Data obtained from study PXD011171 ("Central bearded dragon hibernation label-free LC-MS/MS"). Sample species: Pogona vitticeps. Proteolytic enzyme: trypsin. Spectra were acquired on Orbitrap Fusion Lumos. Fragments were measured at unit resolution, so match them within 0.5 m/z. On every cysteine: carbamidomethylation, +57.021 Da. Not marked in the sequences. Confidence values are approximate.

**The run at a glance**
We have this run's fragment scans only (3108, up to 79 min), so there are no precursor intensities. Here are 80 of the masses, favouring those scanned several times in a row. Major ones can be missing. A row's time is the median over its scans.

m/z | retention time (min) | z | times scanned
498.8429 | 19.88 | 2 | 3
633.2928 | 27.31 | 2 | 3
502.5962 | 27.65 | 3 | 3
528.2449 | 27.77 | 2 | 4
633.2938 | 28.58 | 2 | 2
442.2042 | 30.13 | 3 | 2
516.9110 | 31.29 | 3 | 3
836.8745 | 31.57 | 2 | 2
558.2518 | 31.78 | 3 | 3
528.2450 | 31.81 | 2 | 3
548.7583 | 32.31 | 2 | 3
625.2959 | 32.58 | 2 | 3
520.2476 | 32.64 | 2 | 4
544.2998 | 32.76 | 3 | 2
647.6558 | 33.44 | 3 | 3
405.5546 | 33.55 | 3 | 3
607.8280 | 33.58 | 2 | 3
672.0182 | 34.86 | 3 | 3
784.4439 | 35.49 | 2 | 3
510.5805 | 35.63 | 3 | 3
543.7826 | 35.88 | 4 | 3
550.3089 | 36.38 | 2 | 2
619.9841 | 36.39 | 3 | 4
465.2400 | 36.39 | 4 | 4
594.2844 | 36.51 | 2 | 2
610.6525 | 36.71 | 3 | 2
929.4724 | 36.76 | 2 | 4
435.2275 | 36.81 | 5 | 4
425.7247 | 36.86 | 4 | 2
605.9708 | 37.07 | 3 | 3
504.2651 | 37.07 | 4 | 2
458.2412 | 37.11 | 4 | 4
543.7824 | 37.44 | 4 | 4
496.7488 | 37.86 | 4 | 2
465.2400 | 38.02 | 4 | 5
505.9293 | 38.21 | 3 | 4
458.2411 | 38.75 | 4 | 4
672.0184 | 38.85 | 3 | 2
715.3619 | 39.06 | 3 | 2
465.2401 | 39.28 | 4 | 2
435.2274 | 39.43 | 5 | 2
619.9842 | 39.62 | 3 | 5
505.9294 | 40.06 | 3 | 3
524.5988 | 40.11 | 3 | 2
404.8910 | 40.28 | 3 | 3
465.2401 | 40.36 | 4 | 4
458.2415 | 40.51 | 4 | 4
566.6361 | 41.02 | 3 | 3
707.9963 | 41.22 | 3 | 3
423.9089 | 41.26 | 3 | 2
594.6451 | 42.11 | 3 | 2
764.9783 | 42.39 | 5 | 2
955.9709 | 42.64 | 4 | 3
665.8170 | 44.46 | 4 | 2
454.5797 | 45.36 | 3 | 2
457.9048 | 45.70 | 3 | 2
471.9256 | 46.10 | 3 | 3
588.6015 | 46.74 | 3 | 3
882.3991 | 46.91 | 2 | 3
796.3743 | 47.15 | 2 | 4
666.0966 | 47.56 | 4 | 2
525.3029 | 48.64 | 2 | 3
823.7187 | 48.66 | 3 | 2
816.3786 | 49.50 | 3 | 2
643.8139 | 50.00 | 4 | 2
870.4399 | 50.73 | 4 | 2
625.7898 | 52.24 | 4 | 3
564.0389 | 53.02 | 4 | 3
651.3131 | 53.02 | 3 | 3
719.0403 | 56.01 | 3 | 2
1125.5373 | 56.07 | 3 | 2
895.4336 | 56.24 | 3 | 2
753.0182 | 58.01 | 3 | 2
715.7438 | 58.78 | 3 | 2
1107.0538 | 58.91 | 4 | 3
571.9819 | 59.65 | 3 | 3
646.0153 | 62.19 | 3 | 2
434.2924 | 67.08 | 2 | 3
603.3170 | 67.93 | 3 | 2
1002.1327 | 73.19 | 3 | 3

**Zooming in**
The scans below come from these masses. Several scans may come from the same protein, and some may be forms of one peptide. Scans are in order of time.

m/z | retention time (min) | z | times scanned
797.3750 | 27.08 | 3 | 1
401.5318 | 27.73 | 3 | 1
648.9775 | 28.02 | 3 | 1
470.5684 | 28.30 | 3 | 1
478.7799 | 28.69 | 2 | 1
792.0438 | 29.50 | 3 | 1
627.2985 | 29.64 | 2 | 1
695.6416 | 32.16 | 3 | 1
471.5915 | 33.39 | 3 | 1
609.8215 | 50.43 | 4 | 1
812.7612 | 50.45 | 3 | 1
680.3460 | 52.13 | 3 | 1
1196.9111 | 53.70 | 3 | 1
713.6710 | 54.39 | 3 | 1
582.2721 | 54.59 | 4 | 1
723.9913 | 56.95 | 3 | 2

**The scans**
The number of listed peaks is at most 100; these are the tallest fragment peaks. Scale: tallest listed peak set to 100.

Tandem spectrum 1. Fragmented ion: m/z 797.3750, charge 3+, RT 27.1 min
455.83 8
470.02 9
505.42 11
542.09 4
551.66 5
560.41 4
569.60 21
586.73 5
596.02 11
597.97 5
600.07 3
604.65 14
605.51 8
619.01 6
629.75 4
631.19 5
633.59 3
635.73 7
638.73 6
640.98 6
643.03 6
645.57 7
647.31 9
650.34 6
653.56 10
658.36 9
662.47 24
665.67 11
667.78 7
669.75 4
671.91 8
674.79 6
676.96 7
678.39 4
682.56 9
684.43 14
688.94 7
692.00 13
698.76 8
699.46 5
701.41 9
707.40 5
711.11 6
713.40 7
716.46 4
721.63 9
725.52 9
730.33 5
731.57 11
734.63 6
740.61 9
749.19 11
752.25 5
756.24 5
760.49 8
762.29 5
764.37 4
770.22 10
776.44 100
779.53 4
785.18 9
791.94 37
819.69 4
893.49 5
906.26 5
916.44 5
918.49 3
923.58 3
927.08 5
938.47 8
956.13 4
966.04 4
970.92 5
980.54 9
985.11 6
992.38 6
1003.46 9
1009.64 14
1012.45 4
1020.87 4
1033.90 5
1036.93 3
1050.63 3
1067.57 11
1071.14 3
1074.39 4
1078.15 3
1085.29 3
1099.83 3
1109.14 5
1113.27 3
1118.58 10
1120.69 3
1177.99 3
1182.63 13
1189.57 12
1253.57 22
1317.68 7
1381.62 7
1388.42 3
ID: TAQTRENHAKADSSVSQEQM(ox)R
Certainty: near certain
Not ruled out: none
Protein: Protein kinase C and casein kinase substrate in neurons protein 3 isoform X1 (PACSIN3, A0ABM5F9P9)
Peak labels: y5 = 707.40 | y7 = 893.49 | y8 = 980.54 | y9 = 1067.57 | y10 = 1182.63 | y11 = 1253.57 | y12 = 1381.62 | b8 = 938.47 | b8(2+) = 470.02 | b9 = 1009.64 | b9(2+) = 505.42 | b10(2+) = 569.60 | b12(2+) = 662.47 | y6-H2O = 776.44 | y12-H2O(2+) = 682.56 | b11-H2O(2+) = 596.02 | b12-H2O(2+) = 653.56

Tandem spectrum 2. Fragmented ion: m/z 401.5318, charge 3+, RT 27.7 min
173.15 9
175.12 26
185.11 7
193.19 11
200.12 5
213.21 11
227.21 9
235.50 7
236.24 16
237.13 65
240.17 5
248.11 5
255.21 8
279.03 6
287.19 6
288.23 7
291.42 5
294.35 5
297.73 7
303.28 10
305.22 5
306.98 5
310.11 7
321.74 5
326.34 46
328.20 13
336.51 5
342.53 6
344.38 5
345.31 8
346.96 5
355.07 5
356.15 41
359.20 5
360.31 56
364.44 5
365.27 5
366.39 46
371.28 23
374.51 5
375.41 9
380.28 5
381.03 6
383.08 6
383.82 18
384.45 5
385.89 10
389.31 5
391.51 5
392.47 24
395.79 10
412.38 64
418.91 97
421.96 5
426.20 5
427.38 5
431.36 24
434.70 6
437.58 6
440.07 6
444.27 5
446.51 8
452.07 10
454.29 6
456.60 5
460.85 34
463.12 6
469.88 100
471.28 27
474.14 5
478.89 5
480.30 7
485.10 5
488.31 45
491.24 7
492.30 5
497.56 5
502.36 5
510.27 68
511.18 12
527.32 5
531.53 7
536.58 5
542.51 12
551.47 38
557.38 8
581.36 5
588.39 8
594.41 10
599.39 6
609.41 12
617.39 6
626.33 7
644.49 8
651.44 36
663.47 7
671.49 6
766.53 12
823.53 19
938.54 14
ID: TYDGDGYKKR
Certainty: near certain
Not ruled out: none
Protein: diphosphoinositol-polyphosphate diphosphatase (NUDT3, A0A6J0TT05)
Peak labels: y1 = 175.12 | y2 = 303.28 | y3 = 431.36 | y4 = 594.41 | y5 = 651.44 | y5(2+) = 326.34 | y6 = 766.53 | y6(2+) = 383.82 | y7 = 823.53 | y7(2+) = 412.38 | y8 = 938.54 | y8(2+) = 469.88 | y9(2+) = 551.47 | b3 = 380.28 | b6 = 609.41 | y9-H2O(2+) = 542.51 | a2 = 237.13 | parent-H2O(3+) = 395.79

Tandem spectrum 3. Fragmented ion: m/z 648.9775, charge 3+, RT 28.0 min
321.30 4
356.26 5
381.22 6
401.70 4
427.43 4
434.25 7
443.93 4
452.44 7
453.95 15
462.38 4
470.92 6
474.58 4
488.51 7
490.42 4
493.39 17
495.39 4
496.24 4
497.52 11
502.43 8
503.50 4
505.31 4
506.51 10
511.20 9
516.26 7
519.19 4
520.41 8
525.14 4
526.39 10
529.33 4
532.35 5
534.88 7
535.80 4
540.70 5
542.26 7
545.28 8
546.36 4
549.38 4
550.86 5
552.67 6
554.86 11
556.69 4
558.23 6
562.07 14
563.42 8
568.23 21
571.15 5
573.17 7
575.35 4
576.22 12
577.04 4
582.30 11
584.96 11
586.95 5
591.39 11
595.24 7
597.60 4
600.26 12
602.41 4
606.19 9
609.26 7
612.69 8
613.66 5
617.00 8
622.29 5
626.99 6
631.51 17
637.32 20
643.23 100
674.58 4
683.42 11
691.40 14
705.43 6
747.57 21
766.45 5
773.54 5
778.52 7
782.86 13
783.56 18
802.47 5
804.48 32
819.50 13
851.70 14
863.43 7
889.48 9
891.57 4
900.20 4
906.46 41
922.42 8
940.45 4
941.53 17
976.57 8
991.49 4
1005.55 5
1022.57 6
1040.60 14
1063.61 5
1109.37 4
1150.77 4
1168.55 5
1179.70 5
ID: ENHAKADSSVSQEQMRK
Certainty: near certain
Not ruled out: none
Protein: Protein kinase C and casein kinase substrate in neurons protein 3 isoform X1 (PACSIN3, A0ABM5F9P9)
Peak labels: y5 = 691.40 | y6 = 819.50 | y7 = 906.46 | y7(2+) = 453.95 | y8 = 1005.55 | y10 = 1179.70 | y14(2+) = 782.86 | y15(2+) = 851.70 | y15(3+) = 568.23 | y16(3+) = 606.19 | b3 = 381.22 | b7 = 766.45 | b9 = 940.45 | y7-NH3 = 889.48 | b9-H2O = 922.42 | b11-H2O(2+) = 554.86 | y12(2+) or b13-H2O(2+) = 683.42 | y13(2+) or b14-H2O(2+) = 747.57 | parent-H2O(3+) = 643.23

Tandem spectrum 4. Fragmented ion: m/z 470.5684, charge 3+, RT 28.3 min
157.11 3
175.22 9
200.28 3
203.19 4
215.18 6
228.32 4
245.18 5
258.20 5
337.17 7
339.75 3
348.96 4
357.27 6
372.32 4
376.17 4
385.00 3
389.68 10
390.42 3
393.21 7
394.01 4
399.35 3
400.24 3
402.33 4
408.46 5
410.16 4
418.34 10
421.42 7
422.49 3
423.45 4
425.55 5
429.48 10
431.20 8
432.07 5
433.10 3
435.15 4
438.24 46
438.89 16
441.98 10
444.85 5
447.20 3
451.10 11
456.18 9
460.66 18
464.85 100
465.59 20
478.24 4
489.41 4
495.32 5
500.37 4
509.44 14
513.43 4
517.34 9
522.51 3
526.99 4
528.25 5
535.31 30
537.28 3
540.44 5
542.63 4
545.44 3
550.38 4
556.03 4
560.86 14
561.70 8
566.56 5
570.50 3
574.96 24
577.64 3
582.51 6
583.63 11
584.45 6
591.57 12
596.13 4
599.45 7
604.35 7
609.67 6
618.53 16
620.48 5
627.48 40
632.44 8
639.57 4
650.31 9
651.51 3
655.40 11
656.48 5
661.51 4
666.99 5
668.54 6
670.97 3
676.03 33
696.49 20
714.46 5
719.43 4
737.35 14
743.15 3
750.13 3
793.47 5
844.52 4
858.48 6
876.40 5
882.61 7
ID: RSSSVRSDAAMSR
Certainty: near certain
Not ruled out: none
Protein: Junctophilin (JPH1, A0A6J0TAR7)
Peak labels: y1 = 175.22 | y3 = 393.21 | y5 = 535.31 | y6 = 650.31 | y7 = 737.35 | y11(2+) = 583.63 | y11(3+) = 389.68 | y12(2+) = 627.48 | b4 = 418.34 | b5 = 517.34 | b8(2+) = 438.24 | b10(2+) = 509.44 | b4-H2O = 400.24 | b6-H2O = 655.40 | b8-H2O(2+) = 429.48 | b11(2+) or y11-H2O(2+) = 574.96 | b12(2+) or y12-H2O(2+) = 618.53 | b6-H2O M+1 = 656.48

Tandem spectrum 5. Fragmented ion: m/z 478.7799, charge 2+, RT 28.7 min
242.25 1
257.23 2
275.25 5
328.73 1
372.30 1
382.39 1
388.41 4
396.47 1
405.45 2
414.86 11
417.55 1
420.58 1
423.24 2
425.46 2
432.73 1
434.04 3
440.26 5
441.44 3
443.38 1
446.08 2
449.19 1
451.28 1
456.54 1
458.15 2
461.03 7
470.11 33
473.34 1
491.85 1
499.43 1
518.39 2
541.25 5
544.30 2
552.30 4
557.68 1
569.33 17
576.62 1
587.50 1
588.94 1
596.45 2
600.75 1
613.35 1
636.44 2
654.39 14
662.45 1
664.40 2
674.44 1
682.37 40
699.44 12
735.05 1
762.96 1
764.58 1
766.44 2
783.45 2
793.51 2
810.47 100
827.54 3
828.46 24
ID: QQLQALQK
Certainty: long shot
Not ruled out: none
Protein: Radial spoke head protein 3 homolog B-like (LOC110072461, A0A6J0SRW8), if the peptide is right
Peak labels: y2 = 275.25 | y3 = 388.41 | y7 = 828.46 | y7(2+) = 414.86 | b5 = 569.33 | b6 = 682.37 | b7 = 810.47 | b5-NH3 = 552.30 | b7-NH3 = 793.51 | a5 = 541.25 | a6 = 654.39 | parent-H2O(2+) = 470.11

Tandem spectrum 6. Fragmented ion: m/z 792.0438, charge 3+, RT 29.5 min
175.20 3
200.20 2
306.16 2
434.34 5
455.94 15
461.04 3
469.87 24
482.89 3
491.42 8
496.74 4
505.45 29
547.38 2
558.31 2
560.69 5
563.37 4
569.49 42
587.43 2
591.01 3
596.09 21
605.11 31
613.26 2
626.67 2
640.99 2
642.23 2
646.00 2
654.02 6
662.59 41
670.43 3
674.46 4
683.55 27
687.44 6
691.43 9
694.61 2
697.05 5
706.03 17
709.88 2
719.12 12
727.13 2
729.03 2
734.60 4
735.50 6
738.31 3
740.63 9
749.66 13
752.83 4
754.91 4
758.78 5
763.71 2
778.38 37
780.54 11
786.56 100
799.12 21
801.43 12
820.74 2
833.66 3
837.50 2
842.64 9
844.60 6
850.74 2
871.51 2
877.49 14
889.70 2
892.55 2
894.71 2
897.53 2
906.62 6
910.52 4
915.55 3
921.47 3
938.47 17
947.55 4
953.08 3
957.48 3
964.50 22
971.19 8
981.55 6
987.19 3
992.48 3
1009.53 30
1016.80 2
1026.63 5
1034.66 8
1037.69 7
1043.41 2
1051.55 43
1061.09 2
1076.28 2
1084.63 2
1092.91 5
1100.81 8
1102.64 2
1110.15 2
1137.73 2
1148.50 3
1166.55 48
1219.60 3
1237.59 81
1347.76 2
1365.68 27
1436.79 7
Relative to scan 1, this peptide measures about 15.99 Da lighter. Recurring here: scan 1's b8, b8(2+), b9, b9(2+), b10(2+) and b12(2+). Moved by the same mass: that scan's y5 to 691.43, y7 to 877.49, y8 to 964.50, y9 to 1051.55, y10 to 1166.55.
ID: TAQTRENHAKADSSVSQEQMR
Certainty: near certain
Not ruled out: none
Protein: Protein kinase C and casein kinase substrate in neurons protein 3 isoform X1 (PACSIN3, A0ABM5F9P9)
Peak labels: y1 = 175.20 | y2 = 306.16 | y3 = 434.34 | y4 = 563.37 | y5 = 691.43 | y6 = 778.38 | y7 = 877.49 | y8 = 964.50 | y8(2+) = 482.89 | y9 = 1051.55 | y10 = 1166.55 | y11 = 1237.59 | y12 = 1365.68 | y12(2+) = 683.55 | y12(3+) = 455.94 | y13 = 1436.79 | y13(2+) = 719.12 | y15(2+) = 844.60 | y17(2+) = 987.19 | y18(2+) = 1037.69 | b5 = 558.31 | b6 = 687.44 | b7 = 801.43 | b8 = 938.47 | b8(2+) = 469.87 | b9 = 1009.53 | b9(2+) = 505.45 | b10(2+) = 569.49 | b11(2+) = 605.11 | b12(2+) = 662.59 | b13(2+) = 706.03 | b14(2+) = 749.66 | b15(2+) = 799.12 | b16(2+) = 842.64 | b17(2+) = 906.62 | b18(2+) = 971.19 | b20(2+) = 1100.81 | y8-NH3 = 947.55 | y10-H2O = 1148.50 | y11-H2O = 1219.60 | b6-NH3 = 670.43 | b8-NH3 = 921.47 | b9-NH3 = 992.48 | b11-H2O(2+) = 596.09 | b14-H2O(2+) = 740.63 | a8 = 910.52 | a9 = 981.55

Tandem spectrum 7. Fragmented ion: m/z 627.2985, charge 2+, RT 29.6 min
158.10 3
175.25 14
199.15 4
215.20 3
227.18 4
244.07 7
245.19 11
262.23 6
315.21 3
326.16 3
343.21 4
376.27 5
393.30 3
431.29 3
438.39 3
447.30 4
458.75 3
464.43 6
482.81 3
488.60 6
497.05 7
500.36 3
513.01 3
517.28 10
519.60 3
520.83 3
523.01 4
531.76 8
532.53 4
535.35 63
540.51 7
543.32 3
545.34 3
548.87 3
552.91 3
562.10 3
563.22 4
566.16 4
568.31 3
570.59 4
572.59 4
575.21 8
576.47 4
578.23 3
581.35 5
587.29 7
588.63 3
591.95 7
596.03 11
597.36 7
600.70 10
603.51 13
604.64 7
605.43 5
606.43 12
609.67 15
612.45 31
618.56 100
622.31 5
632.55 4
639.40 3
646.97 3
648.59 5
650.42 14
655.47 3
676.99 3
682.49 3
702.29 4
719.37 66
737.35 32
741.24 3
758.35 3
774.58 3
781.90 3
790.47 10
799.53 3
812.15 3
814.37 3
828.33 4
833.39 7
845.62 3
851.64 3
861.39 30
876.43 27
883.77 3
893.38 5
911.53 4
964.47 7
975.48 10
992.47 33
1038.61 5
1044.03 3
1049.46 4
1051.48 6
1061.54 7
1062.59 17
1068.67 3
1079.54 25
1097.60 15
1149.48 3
Against scan 4, the neutral mass is about 156.10 Da lighter. Recurring here: that scan's y3, y5, y6 and y7.
ID: SSSVRSDAAMSR
Certainty: near certain
Not ruled out: none
Protein: Junctophilin (JPH1, A0A6J0TAR7)
Peak labels: y3 = 393.30 | y5 = 535.35 | y6 = 650.42 | y7 = 737.35 | y8 = 893.38 | b5 = 517.28 | b7 = 719.37 | b8 = 790.47 | b9 = 861.39 | y2-NH3 = 245.19 | y8-NH3 = 876.43 | b4-H2O = 343.21 | b5-NH3 = 500.36 | b6-NH3 = 587.29 | b7-NH3 = 702.29 | y1 or b2 = 175.25 | b10-NH3 or y9-NH3 = 975.48 | y9 or b10 = 992.47 | y10-NH3 or b11-NH3 = 1062.59 | y10 or b11 = 1079.54 | parent-H2O(2+) = 618.56

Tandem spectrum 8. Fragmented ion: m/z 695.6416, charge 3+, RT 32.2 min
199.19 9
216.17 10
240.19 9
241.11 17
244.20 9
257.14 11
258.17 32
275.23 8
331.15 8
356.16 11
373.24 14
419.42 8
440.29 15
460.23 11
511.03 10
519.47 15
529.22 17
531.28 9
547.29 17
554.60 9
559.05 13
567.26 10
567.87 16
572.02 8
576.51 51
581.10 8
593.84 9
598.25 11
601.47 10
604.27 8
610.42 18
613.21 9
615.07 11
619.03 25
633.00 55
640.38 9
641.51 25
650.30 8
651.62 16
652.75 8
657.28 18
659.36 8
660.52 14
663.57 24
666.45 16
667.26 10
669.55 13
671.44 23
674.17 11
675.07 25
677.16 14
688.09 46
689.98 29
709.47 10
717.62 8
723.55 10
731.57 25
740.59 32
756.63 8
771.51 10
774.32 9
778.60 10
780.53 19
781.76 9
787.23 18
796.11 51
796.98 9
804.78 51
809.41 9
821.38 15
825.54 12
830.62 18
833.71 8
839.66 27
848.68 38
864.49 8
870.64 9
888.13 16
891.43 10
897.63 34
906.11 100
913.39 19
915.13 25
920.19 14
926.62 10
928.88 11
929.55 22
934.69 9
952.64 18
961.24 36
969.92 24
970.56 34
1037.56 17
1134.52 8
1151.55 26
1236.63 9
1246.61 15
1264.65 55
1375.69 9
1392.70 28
ID: SKHSPNEEQNIQSESDQQ
Certainty: near certain
Not ruled out: none
Protein: Protein farnesyltransferase/geranylgeranyltransferase type-1 subunit alpha (FNTA, A0A6J0U8E7)
Peak labels: y2 = 275.23 | y7 = 821.38 | b2 = 216.17 | b4 = 440.29 | b7 = 780.53 | b9 = 1037.56 | b9(2+) = 519.47 | b10 = 1151.55 | b10(2+) = 576.51 | b11 = 1264.65 | b11(2+) = 633.00 | b12 = 1392.70 | b13(2+) = 740.59 | b14(2+) = 804.78 | b15(2+) = 848.68 | b16(2+) = 906.11 | b16(3+) = 604.27 | b17(2+) = 969.92 | y2-H2O = 257.14 | y2-NH3 = 258.17 | y4-NH3 = 460.23 | b2-NH3 = 199.19 | b8-H2O = 891.43 | b10-NH3 = 1134.52 | b12-H2O(2+) = 688.09 | b14-H2O(2+) = 796.11 | b17-H2O(2+) = 961.24 | parent-H2O(3+) = 689.98

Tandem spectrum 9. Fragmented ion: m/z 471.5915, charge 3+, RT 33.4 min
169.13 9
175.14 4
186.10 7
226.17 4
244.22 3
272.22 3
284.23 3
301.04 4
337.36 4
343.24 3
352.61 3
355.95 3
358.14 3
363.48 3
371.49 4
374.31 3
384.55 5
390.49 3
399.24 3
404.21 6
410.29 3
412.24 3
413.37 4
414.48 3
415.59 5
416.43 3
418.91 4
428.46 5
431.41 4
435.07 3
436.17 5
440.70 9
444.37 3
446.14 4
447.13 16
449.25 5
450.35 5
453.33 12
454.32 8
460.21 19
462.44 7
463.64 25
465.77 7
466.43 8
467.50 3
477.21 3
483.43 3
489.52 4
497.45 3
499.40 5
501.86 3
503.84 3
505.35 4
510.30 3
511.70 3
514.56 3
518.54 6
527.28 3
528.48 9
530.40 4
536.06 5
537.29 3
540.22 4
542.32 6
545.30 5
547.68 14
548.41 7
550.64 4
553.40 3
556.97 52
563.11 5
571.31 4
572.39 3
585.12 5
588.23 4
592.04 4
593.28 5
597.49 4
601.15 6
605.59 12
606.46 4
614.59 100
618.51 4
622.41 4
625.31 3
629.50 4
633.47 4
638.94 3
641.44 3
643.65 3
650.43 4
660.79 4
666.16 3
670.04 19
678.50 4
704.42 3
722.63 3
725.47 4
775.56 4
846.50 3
ID: GQDGEGTLRKVPR
Certainty: near certain
Not ruled out: none
Protein: Transcription intermediary factor 1-beta isoform X1 (TRIM28, A0A6J0VHL3)
Peak labels: y1 = 175.14 | y2 = 272.22 | y4 = 499.40 | y8(2+) = 463.64 | y9(2+) = 528.48 | y10(2+) = 556.97 | y11(2+) = 614.59 | b3 = 301.04 | b4 = 358.14 | y11-H2O(2+) = 605.59 | b2-NH3 = 169.13

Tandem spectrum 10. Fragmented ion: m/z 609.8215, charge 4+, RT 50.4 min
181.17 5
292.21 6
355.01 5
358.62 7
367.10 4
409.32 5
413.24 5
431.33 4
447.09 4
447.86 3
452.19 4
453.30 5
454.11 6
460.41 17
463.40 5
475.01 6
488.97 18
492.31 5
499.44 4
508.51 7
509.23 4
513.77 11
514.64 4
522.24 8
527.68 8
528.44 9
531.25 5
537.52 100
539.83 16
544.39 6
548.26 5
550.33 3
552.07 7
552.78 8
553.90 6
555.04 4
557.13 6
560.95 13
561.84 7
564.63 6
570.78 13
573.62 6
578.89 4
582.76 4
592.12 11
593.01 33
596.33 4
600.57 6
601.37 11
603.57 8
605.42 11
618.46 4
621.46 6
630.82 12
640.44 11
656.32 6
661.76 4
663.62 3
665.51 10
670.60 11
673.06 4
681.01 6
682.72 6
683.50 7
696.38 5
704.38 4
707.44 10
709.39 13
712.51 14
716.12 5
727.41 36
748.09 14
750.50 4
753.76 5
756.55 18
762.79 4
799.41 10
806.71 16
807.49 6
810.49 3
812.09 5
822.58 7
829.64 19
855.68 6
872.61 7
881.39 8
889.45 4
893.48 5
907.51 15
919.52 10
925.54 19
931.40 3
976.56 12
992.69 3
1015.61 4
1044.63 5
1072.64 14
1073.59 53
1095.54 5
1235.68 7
ID: AVARELSPTFYQPGPDYIKQR
Certainty: near certain
Not ruled out: none
Protein: Junctophilin (JPH1, A0A6J0TAR7)
Peak labels: y3 = 431.33 | y4 = 544.39 | y5 = 707.44 | y6 = 822.58 | y7 = 919.52 | y7(2+) = 460.41 | y8 = 976.56 | y8(2+) = 488.97 | y9 = 1073.59 | y10(2+) = 601.37 | y12(2+) = 756.55 | y14(3+) = 570.78 | b6 = 640.44 | b7 = 727.41 | b9 = 925.54 | b10 = 1072.64 | b11 = 1235.68 | b11(2+) = 618.46 | b7-H2O = 709.39 | b9-H2O = 907.51 | b15-NH3(2+) or b15-H2O(2+) = 799.41 | parent-H2O(4+) = 605.42

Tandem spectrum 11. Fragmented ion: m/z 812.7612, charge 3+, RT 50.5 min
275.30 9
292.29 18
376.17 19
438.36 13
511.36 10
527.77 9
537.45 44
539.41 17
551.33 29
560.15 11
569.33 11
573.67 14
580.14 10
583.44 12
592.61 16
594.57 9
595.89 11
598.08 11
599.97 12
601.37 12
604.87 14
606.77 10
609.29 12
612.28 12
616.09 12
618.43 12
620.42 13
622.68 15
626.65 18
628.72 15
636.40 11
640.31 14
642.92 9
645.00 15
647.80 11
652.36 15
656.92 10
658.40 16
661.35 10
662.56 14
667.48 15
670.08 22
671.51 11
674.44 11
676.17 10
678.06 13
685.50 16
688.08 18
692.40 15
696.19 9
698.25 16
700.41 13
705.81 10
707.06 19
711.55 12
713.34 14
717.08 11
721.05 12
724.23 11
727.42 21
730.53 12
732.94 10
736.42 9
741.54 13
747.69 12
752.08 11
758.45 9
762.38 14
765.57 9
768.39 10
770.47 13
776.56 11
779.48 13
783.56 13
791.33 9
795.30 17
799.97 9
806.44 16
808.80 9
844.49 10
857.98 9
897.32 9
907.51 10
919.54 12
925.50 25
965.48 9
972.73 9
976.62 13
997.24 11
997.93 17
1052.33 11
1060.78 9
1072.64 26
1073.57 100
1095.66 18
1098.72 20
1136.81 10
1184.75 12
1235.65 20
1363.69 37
Same neutral mass as scan 10, at another charge and at about the same time. The peaks in common include scan 10's b9, b10, b11, b11(2+), y7, y8, y9 and y10(2+).
ID: AVARELSPTFYQPGPDYIKQR
Certainty: near certain
Not ruled out: none
Protein: Junctophilin (JPH1, A0A6J0TAR7)
Peak labels: y7 = 919.54 | y8 = 976.62 | y9 = 1073.57 | y10(2+) = 601.37 | b6 = 640.31 | b7 = 727.42 | b9 = 925.50 | b10 = 1072.64 | b11 = 1235.65 | b11(2+) = 618.43 | b12 = 1363.69 | b8-H2O = 806.44 | b9-H2O = 907.51

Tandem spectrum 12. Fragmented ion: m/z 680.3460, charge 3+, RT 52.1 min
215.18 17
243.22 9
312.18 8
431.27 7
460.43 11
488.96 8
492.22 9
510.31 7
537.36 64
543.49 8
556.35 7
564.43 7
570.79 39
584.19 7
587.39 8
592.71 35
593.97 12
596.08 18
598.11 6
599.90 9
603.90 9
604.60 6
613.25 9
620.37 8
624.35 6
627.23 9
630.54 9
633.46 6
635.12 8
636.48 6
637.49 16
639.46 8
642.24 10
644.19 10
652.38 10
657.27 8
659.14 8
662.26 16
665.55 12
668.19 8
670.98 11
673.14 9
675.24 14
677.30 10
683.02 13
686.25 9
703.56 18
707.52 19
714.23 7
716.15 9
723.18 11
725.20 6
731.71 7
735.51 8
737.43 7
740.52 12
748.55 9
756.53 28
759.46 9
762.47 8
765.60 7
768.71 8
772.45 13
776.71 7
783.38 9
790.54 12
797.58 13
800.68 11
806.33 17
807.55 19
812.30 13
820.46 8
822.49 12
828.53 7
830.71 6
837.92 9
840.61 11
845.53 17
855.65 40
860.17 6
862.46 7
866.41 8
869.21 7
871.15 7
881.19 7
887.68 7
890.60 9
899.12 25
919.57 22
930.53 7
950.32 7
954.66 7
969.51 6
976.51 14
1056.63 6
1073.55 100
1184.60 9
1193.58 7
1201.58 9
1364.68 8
Relative to scan 10, this peptide measures about 397.24 Da lighter. Recurring here: that scan's y6, y7, y7(2+), y8, y8(2+), y9, y12(2+) and y14(3+). Moved by the same mass: that scan's b6 to 243.22 (b2 here), b10 to 675.24 (b6 here).
ID: ELSPTFYQPGPDYIKQR
Certainty: near certain
Not ruled out: none
Protein: Junctophilin (JPH1, A0A6J0TAR7)
Peak labels: y3 = 431.27 | y5 = 707.52 | y6 = 822.49 | y7 = 919.57 | y7(2+) = 460.43 | y8 = 976.51 | y8(2+) = 488.96 | y9 = 1073.55 | y9(2+) = 537.36 | y10 = 1201.58 | y11 = 1364.68 | y11(2+) = 683.02 | y12(2+) = 756.53 | y14(2+) = 855.65 | y14(3+) = 570.79 | y15(2+) = 899.12 | y15(3+) = 599.90 | y16(3+) = 637.49 | b2 = 243.22 | b6 = 675.24 | b13(2+) = 748.55 | b15(2+) = 869.21 | b3-H2O = 312.18 | b5-H2O = 510.31 | b6-H2O = 657.27 | b7-H2O = 820.46 | a2 = 215.18 | y10-H2O(2+) or y10-NH3(2+) = 592.71

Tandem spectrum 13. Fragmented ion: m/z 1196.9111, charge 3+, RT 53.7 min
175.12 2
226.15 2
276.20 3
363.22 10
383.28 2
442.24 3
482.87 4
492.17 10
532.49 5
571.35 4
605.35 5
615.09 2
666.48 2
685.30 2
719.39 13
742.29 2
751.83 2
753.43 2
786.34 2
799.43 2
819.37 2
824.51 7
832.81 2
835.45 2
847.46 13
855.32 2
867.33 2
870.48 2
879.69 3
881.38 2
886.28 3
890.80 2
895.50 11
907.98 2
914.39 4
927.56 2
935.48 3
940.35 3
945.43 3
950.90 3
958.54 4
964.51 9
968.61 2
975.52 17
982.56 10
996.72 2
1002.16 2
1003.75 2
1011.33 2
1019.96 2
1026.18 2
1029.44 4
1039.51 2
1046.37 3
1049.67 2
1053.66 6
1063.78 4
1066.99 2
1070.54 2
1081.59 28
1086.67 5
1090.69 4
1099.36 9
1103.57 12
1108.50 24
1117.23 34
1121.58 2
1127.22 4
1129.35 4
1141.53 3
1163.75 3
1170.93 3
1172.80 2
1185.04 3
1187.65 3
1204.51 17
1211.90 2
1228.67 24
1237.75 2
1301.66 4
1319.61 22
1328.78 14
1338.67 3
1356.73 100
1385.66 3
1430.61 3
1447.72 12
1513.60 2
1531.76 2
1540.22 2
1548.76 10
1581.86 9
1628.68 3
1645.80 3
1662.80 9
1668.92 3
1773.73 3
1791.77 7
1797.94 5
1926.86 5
ID: RLLGPESAASVFQPQSEENTQDTQQQNLESTR
Certainty: near certain
Not ruled out: none
Protein: Myotilin isoform X1 (MYOT, A0ABM5FLE2)
Peak labels: y1 = 175.12 | y2 = 276.20 | y3 = 363.22 | y4 = 492.17 | y5 = 605.35 | y6 = 719.39 | y7 = 847.46 | y8 = 975.52 | y9 = 1103.57 | y10 = 1204.51 | y11 = 1319.61 | y12 = 1447.72 | y13 = 1548.76 | y14 = 1662.80 | y15 = 1791.77 | y19(2+) = 1117.23 | b3 = 383.28 | b6 = 666.48 | b7 = 753.43 | b8 = 824.51 | b9 = 895.50 | b10 = 982.56 | b11 = 1081.59 | b12 = 1228.67 | b13 = 1356.73 | b15 = 1581.86 | b16 = 1668.92 | b17 = 1797.94 | b18 = 1926.86 | y8-NH3 = 958.54 | y10-NH3 = 1187.65 | y11-H2O = 1301.66 | y12-NH3 = 1430.61 | y13-NH3 = 1531.76 | y14-NH3 = 1645.80 | y15-H2O = 1773.73 | b28-H2O(2+) = 1540.22 | a11 = 1053.66 | a13 = 1328.78

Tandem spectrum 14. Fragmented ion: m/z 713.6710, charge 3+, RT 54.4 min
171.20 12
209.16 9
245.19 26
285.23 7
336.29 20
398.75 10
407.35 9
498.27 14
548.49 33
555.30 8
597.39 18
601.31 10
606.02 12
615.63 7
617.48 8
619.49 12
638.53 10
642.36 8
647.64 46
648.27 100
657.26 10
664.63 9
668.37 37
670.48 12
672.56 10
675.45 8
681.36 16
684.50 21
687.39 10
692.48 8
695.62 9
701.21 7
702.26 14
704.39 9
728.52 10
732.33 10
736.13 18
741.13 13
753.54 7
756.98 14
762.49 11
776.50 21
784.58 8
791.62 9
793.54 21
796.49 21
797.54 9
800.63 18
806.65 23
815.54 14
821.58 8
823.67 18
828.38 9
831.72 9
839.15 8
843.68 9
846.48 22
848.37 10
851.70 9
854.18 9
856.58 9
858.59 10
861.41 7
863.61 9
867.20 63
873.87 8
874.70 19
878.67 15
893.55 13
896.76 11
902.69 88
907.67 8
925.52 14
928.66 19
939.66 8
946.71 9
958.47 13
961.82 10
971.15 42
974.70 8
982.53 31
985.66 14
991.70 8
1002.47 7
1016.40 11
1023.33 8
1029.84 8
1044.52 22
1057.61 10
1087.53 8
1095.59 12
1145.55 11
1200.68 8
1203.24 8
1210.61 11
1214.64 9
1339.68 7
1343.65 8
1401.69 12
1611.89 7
ID: VVHAFDMEDLGEKAVYCR
Certainty: near certain
Not ruled out: none
Protein: CDGSH iron-sulfur domain-containing protein 1 (CISD1, A0A6J0SYN8)
Peak labels: y3 = 498.27 | y4 = 597.39 | y5 = 668.37 | y6 = 796.49 | y7 = 925.52 | y8 = 982.53 | y9 = 1095.59 | y9(2+) = 548.49 | y10 = 1210.61 | y10(2+) = 606.02 | y11 = 1339.68 | y11(2+) = 670.48 | y12(2+) = 736.13 | y13(2+) = 793.54 | y14(2+) = 867.20 | y15(2+) = 902.69 | y16(2+) = 971.15 | y16(3+) = 647.64 | b3 = 336.29 | b4 = 407.35 | b9 = 1044.52 | b11 = 1214.64 | b12 = 1343.65 | b12(2+) = 672.56 | b15(2+) = 821.58 | y13-H2O(2+) = 784.58 | a2 = 171.20 | y6 M+1 = 797.54

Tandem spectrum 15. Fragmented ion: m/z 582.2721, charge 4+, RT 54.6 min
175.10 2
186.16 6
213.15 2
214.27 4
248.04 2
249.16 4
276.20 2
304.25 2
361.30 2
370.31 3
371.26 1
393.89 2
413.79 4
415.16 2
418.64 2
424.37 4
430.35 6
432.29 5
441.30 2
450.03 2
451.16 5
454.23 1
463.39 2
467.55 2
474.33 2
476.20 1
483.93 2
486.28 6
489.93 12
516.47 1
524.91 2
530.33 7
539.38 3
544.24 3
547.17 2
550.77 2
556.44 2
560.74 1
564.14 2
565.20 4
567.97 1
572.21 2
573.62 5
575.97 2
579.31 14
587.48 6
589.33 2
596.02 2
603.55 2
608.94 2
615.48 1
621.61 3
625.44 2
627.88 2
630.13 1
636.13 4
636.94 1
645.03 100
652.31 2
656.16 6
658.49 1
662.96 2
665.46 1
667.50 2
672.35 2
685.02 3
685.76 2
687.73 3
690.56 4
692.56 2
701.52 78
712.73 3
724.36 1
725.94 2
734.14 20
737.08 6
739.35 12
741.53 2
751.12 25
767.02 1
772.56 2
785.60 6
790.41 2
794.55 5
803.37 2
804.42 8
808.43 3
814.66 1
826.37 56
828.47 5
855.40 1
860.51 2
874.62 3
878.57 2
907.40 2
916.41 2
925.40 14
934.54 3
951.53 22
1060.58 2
ID: RVDDGSRLCNDLVSCFQER
Certainty: near certain
Not ruled out: none
Protein: Protein kinase C and casein kinase substrate in neurons protein 3 isoform X1 (PACSIN3, A0ABM5F9P9)
Peak labels: y3 = 432.29 | y4 = 579.31 | y5 = 739.35 | y6 = 826.37 | y7 = 925.40 | b3(2+) = 186.16 | b4 = 486.28 | b10(2+) = 587.48 | b11(2+) = 645.03 | b12(2+) = 701.52 | b13(2+) = 751.12 | b14(2+) = 794.55 | y6-H2O = 808.43

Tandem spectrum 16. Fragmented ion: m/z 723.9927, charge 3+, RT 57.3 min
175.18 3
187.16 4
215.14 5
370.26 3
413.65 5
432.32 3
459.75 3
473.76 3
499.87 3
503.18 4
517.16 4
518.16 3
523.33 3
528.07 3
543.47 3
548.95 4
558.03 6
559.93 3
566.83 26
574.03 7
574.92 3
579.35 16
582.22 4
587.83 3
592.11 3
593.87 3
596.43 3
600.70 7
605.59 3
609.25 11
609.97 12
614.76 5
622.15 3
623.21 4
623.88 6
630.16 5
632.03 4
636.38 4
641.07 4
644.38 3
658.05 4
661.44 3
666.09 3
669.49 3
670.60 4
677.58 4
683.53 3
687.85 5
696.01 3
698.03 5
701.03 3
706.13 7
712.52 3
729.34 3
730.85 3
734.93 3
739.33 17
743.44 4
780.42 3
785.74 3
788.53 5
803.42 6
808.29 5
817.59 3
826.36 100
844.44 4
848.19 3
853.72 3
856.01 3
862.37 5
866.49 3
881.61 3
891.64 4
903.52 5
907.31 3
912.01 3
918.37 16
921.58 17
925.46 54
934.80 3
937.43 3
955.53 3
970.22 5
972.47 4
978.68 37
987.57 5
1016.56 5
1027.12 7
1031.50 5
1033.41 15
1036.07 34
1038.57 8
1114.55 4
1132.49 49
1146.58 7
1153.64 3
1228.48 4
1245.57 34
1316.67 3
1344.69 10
Relative to scan 15, the neutral mass is about 156.10 Da lighter. The peaks in common include scan 15's y3, y4, y5, y6 and y7. Shifted by that mass, divided by the ion's charge: that scan's b11(2+) to 566.83 (b10(2+) here).
ID: VDDGSRLCNDLVSCFQER
Certainty: near certain
Not ruled out: none
Protein: Protein kinase C and casein kinase substrate in neurons protein 3 isoform X1 (PACSIN3, A0ABM5F9P9)
Peak labels: y1 = 175.18 | y3 = 432.32 | y4 = 579.35 | y5 = 739.33 | y6 = 826.36 | y7 = 925.46 | y8 = 1038.57 | y9 = 1153.64 | y16(2+) = 978.68 | y17(2+) = 1036.07 | b2 = 215.14 | b7 = 743.44 | b8 = 903.52 | b10 = 1132.49 | b10(2+) = 566.83 | b11 = 1245.57 | b12 = 1344.69 | a2 = 187.16

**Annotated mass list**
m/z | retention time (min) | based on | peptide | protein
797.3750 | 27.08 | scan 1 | TAQTRENHAKADSSVSQEQM(ox)R | PACSIN3
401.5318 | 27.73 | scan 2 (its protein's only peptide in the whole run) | TYDGDGYKKR | NUDT3 (rests on one peptide)
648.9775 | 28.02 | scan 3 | ENHAKADSSVSQEQMRK | PACSIN3
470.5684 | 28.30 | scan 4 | RSSSVRSDAAMSR | JPH1
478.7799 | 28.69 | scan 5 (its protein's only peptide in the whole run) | QQLQALQK (only a guess) | Radial spoke head protein 3 homolog B-like (A0A6J0SRW8), if the peptide is right (rests on one peptide)
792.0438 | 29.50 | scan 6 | TAQTRENHAKADSSVSQEQMR | PACSIN3
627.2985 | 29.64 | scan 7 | SSSVRSDAAMSR | JPH1
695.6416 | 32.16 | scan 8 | SKHSPNEEQNIQSESDQQ | FNTA
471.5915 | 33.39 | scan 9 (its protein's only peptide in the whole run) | GQDGEGTLRKVPR | TRIM28 (rests on one peptide)
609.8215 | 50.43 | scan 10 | AVARELSPTFYQPGPDYIKQR | JPH1
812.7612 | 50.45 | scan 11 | AVARELSPTFYQPGPDYIKQR | JPH1
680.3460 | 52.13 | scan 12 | ELSPTFYQPGPDYIKQR | JPH1
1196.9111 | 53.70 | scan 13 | RLLGPESAASVFQPQSEENTQDTQQQNLESTR | MYOT
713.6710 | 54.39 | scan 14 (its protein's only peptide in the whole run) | VVHAFDMEDLGEKAVYCR | CISD1 (rests on one peptide)
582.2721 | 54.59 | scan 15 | RVDDGSRLCNDLVSCFQER | PACSIN3
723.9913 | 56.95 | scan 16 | VDDGSRLCNDLVSCFQER | PACSIN3

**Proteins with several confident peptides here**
- Scans 1, 3, 6, 15 and 16: 4 peptides of Protein kinase C and casein kinase substrate in neurons protein 3 isoform X1 (PACSIN3, A0ABM5F9P9). These scans cover residues 49-67 and 187-208 of its 478 residues.
- Scans 4, 7, 10, 11 and 12: 4 peptides of Junctophilin (JPH1, A0A6J0TAR7). These scans cover residues 235-247 and 407-427 of its 657 residues.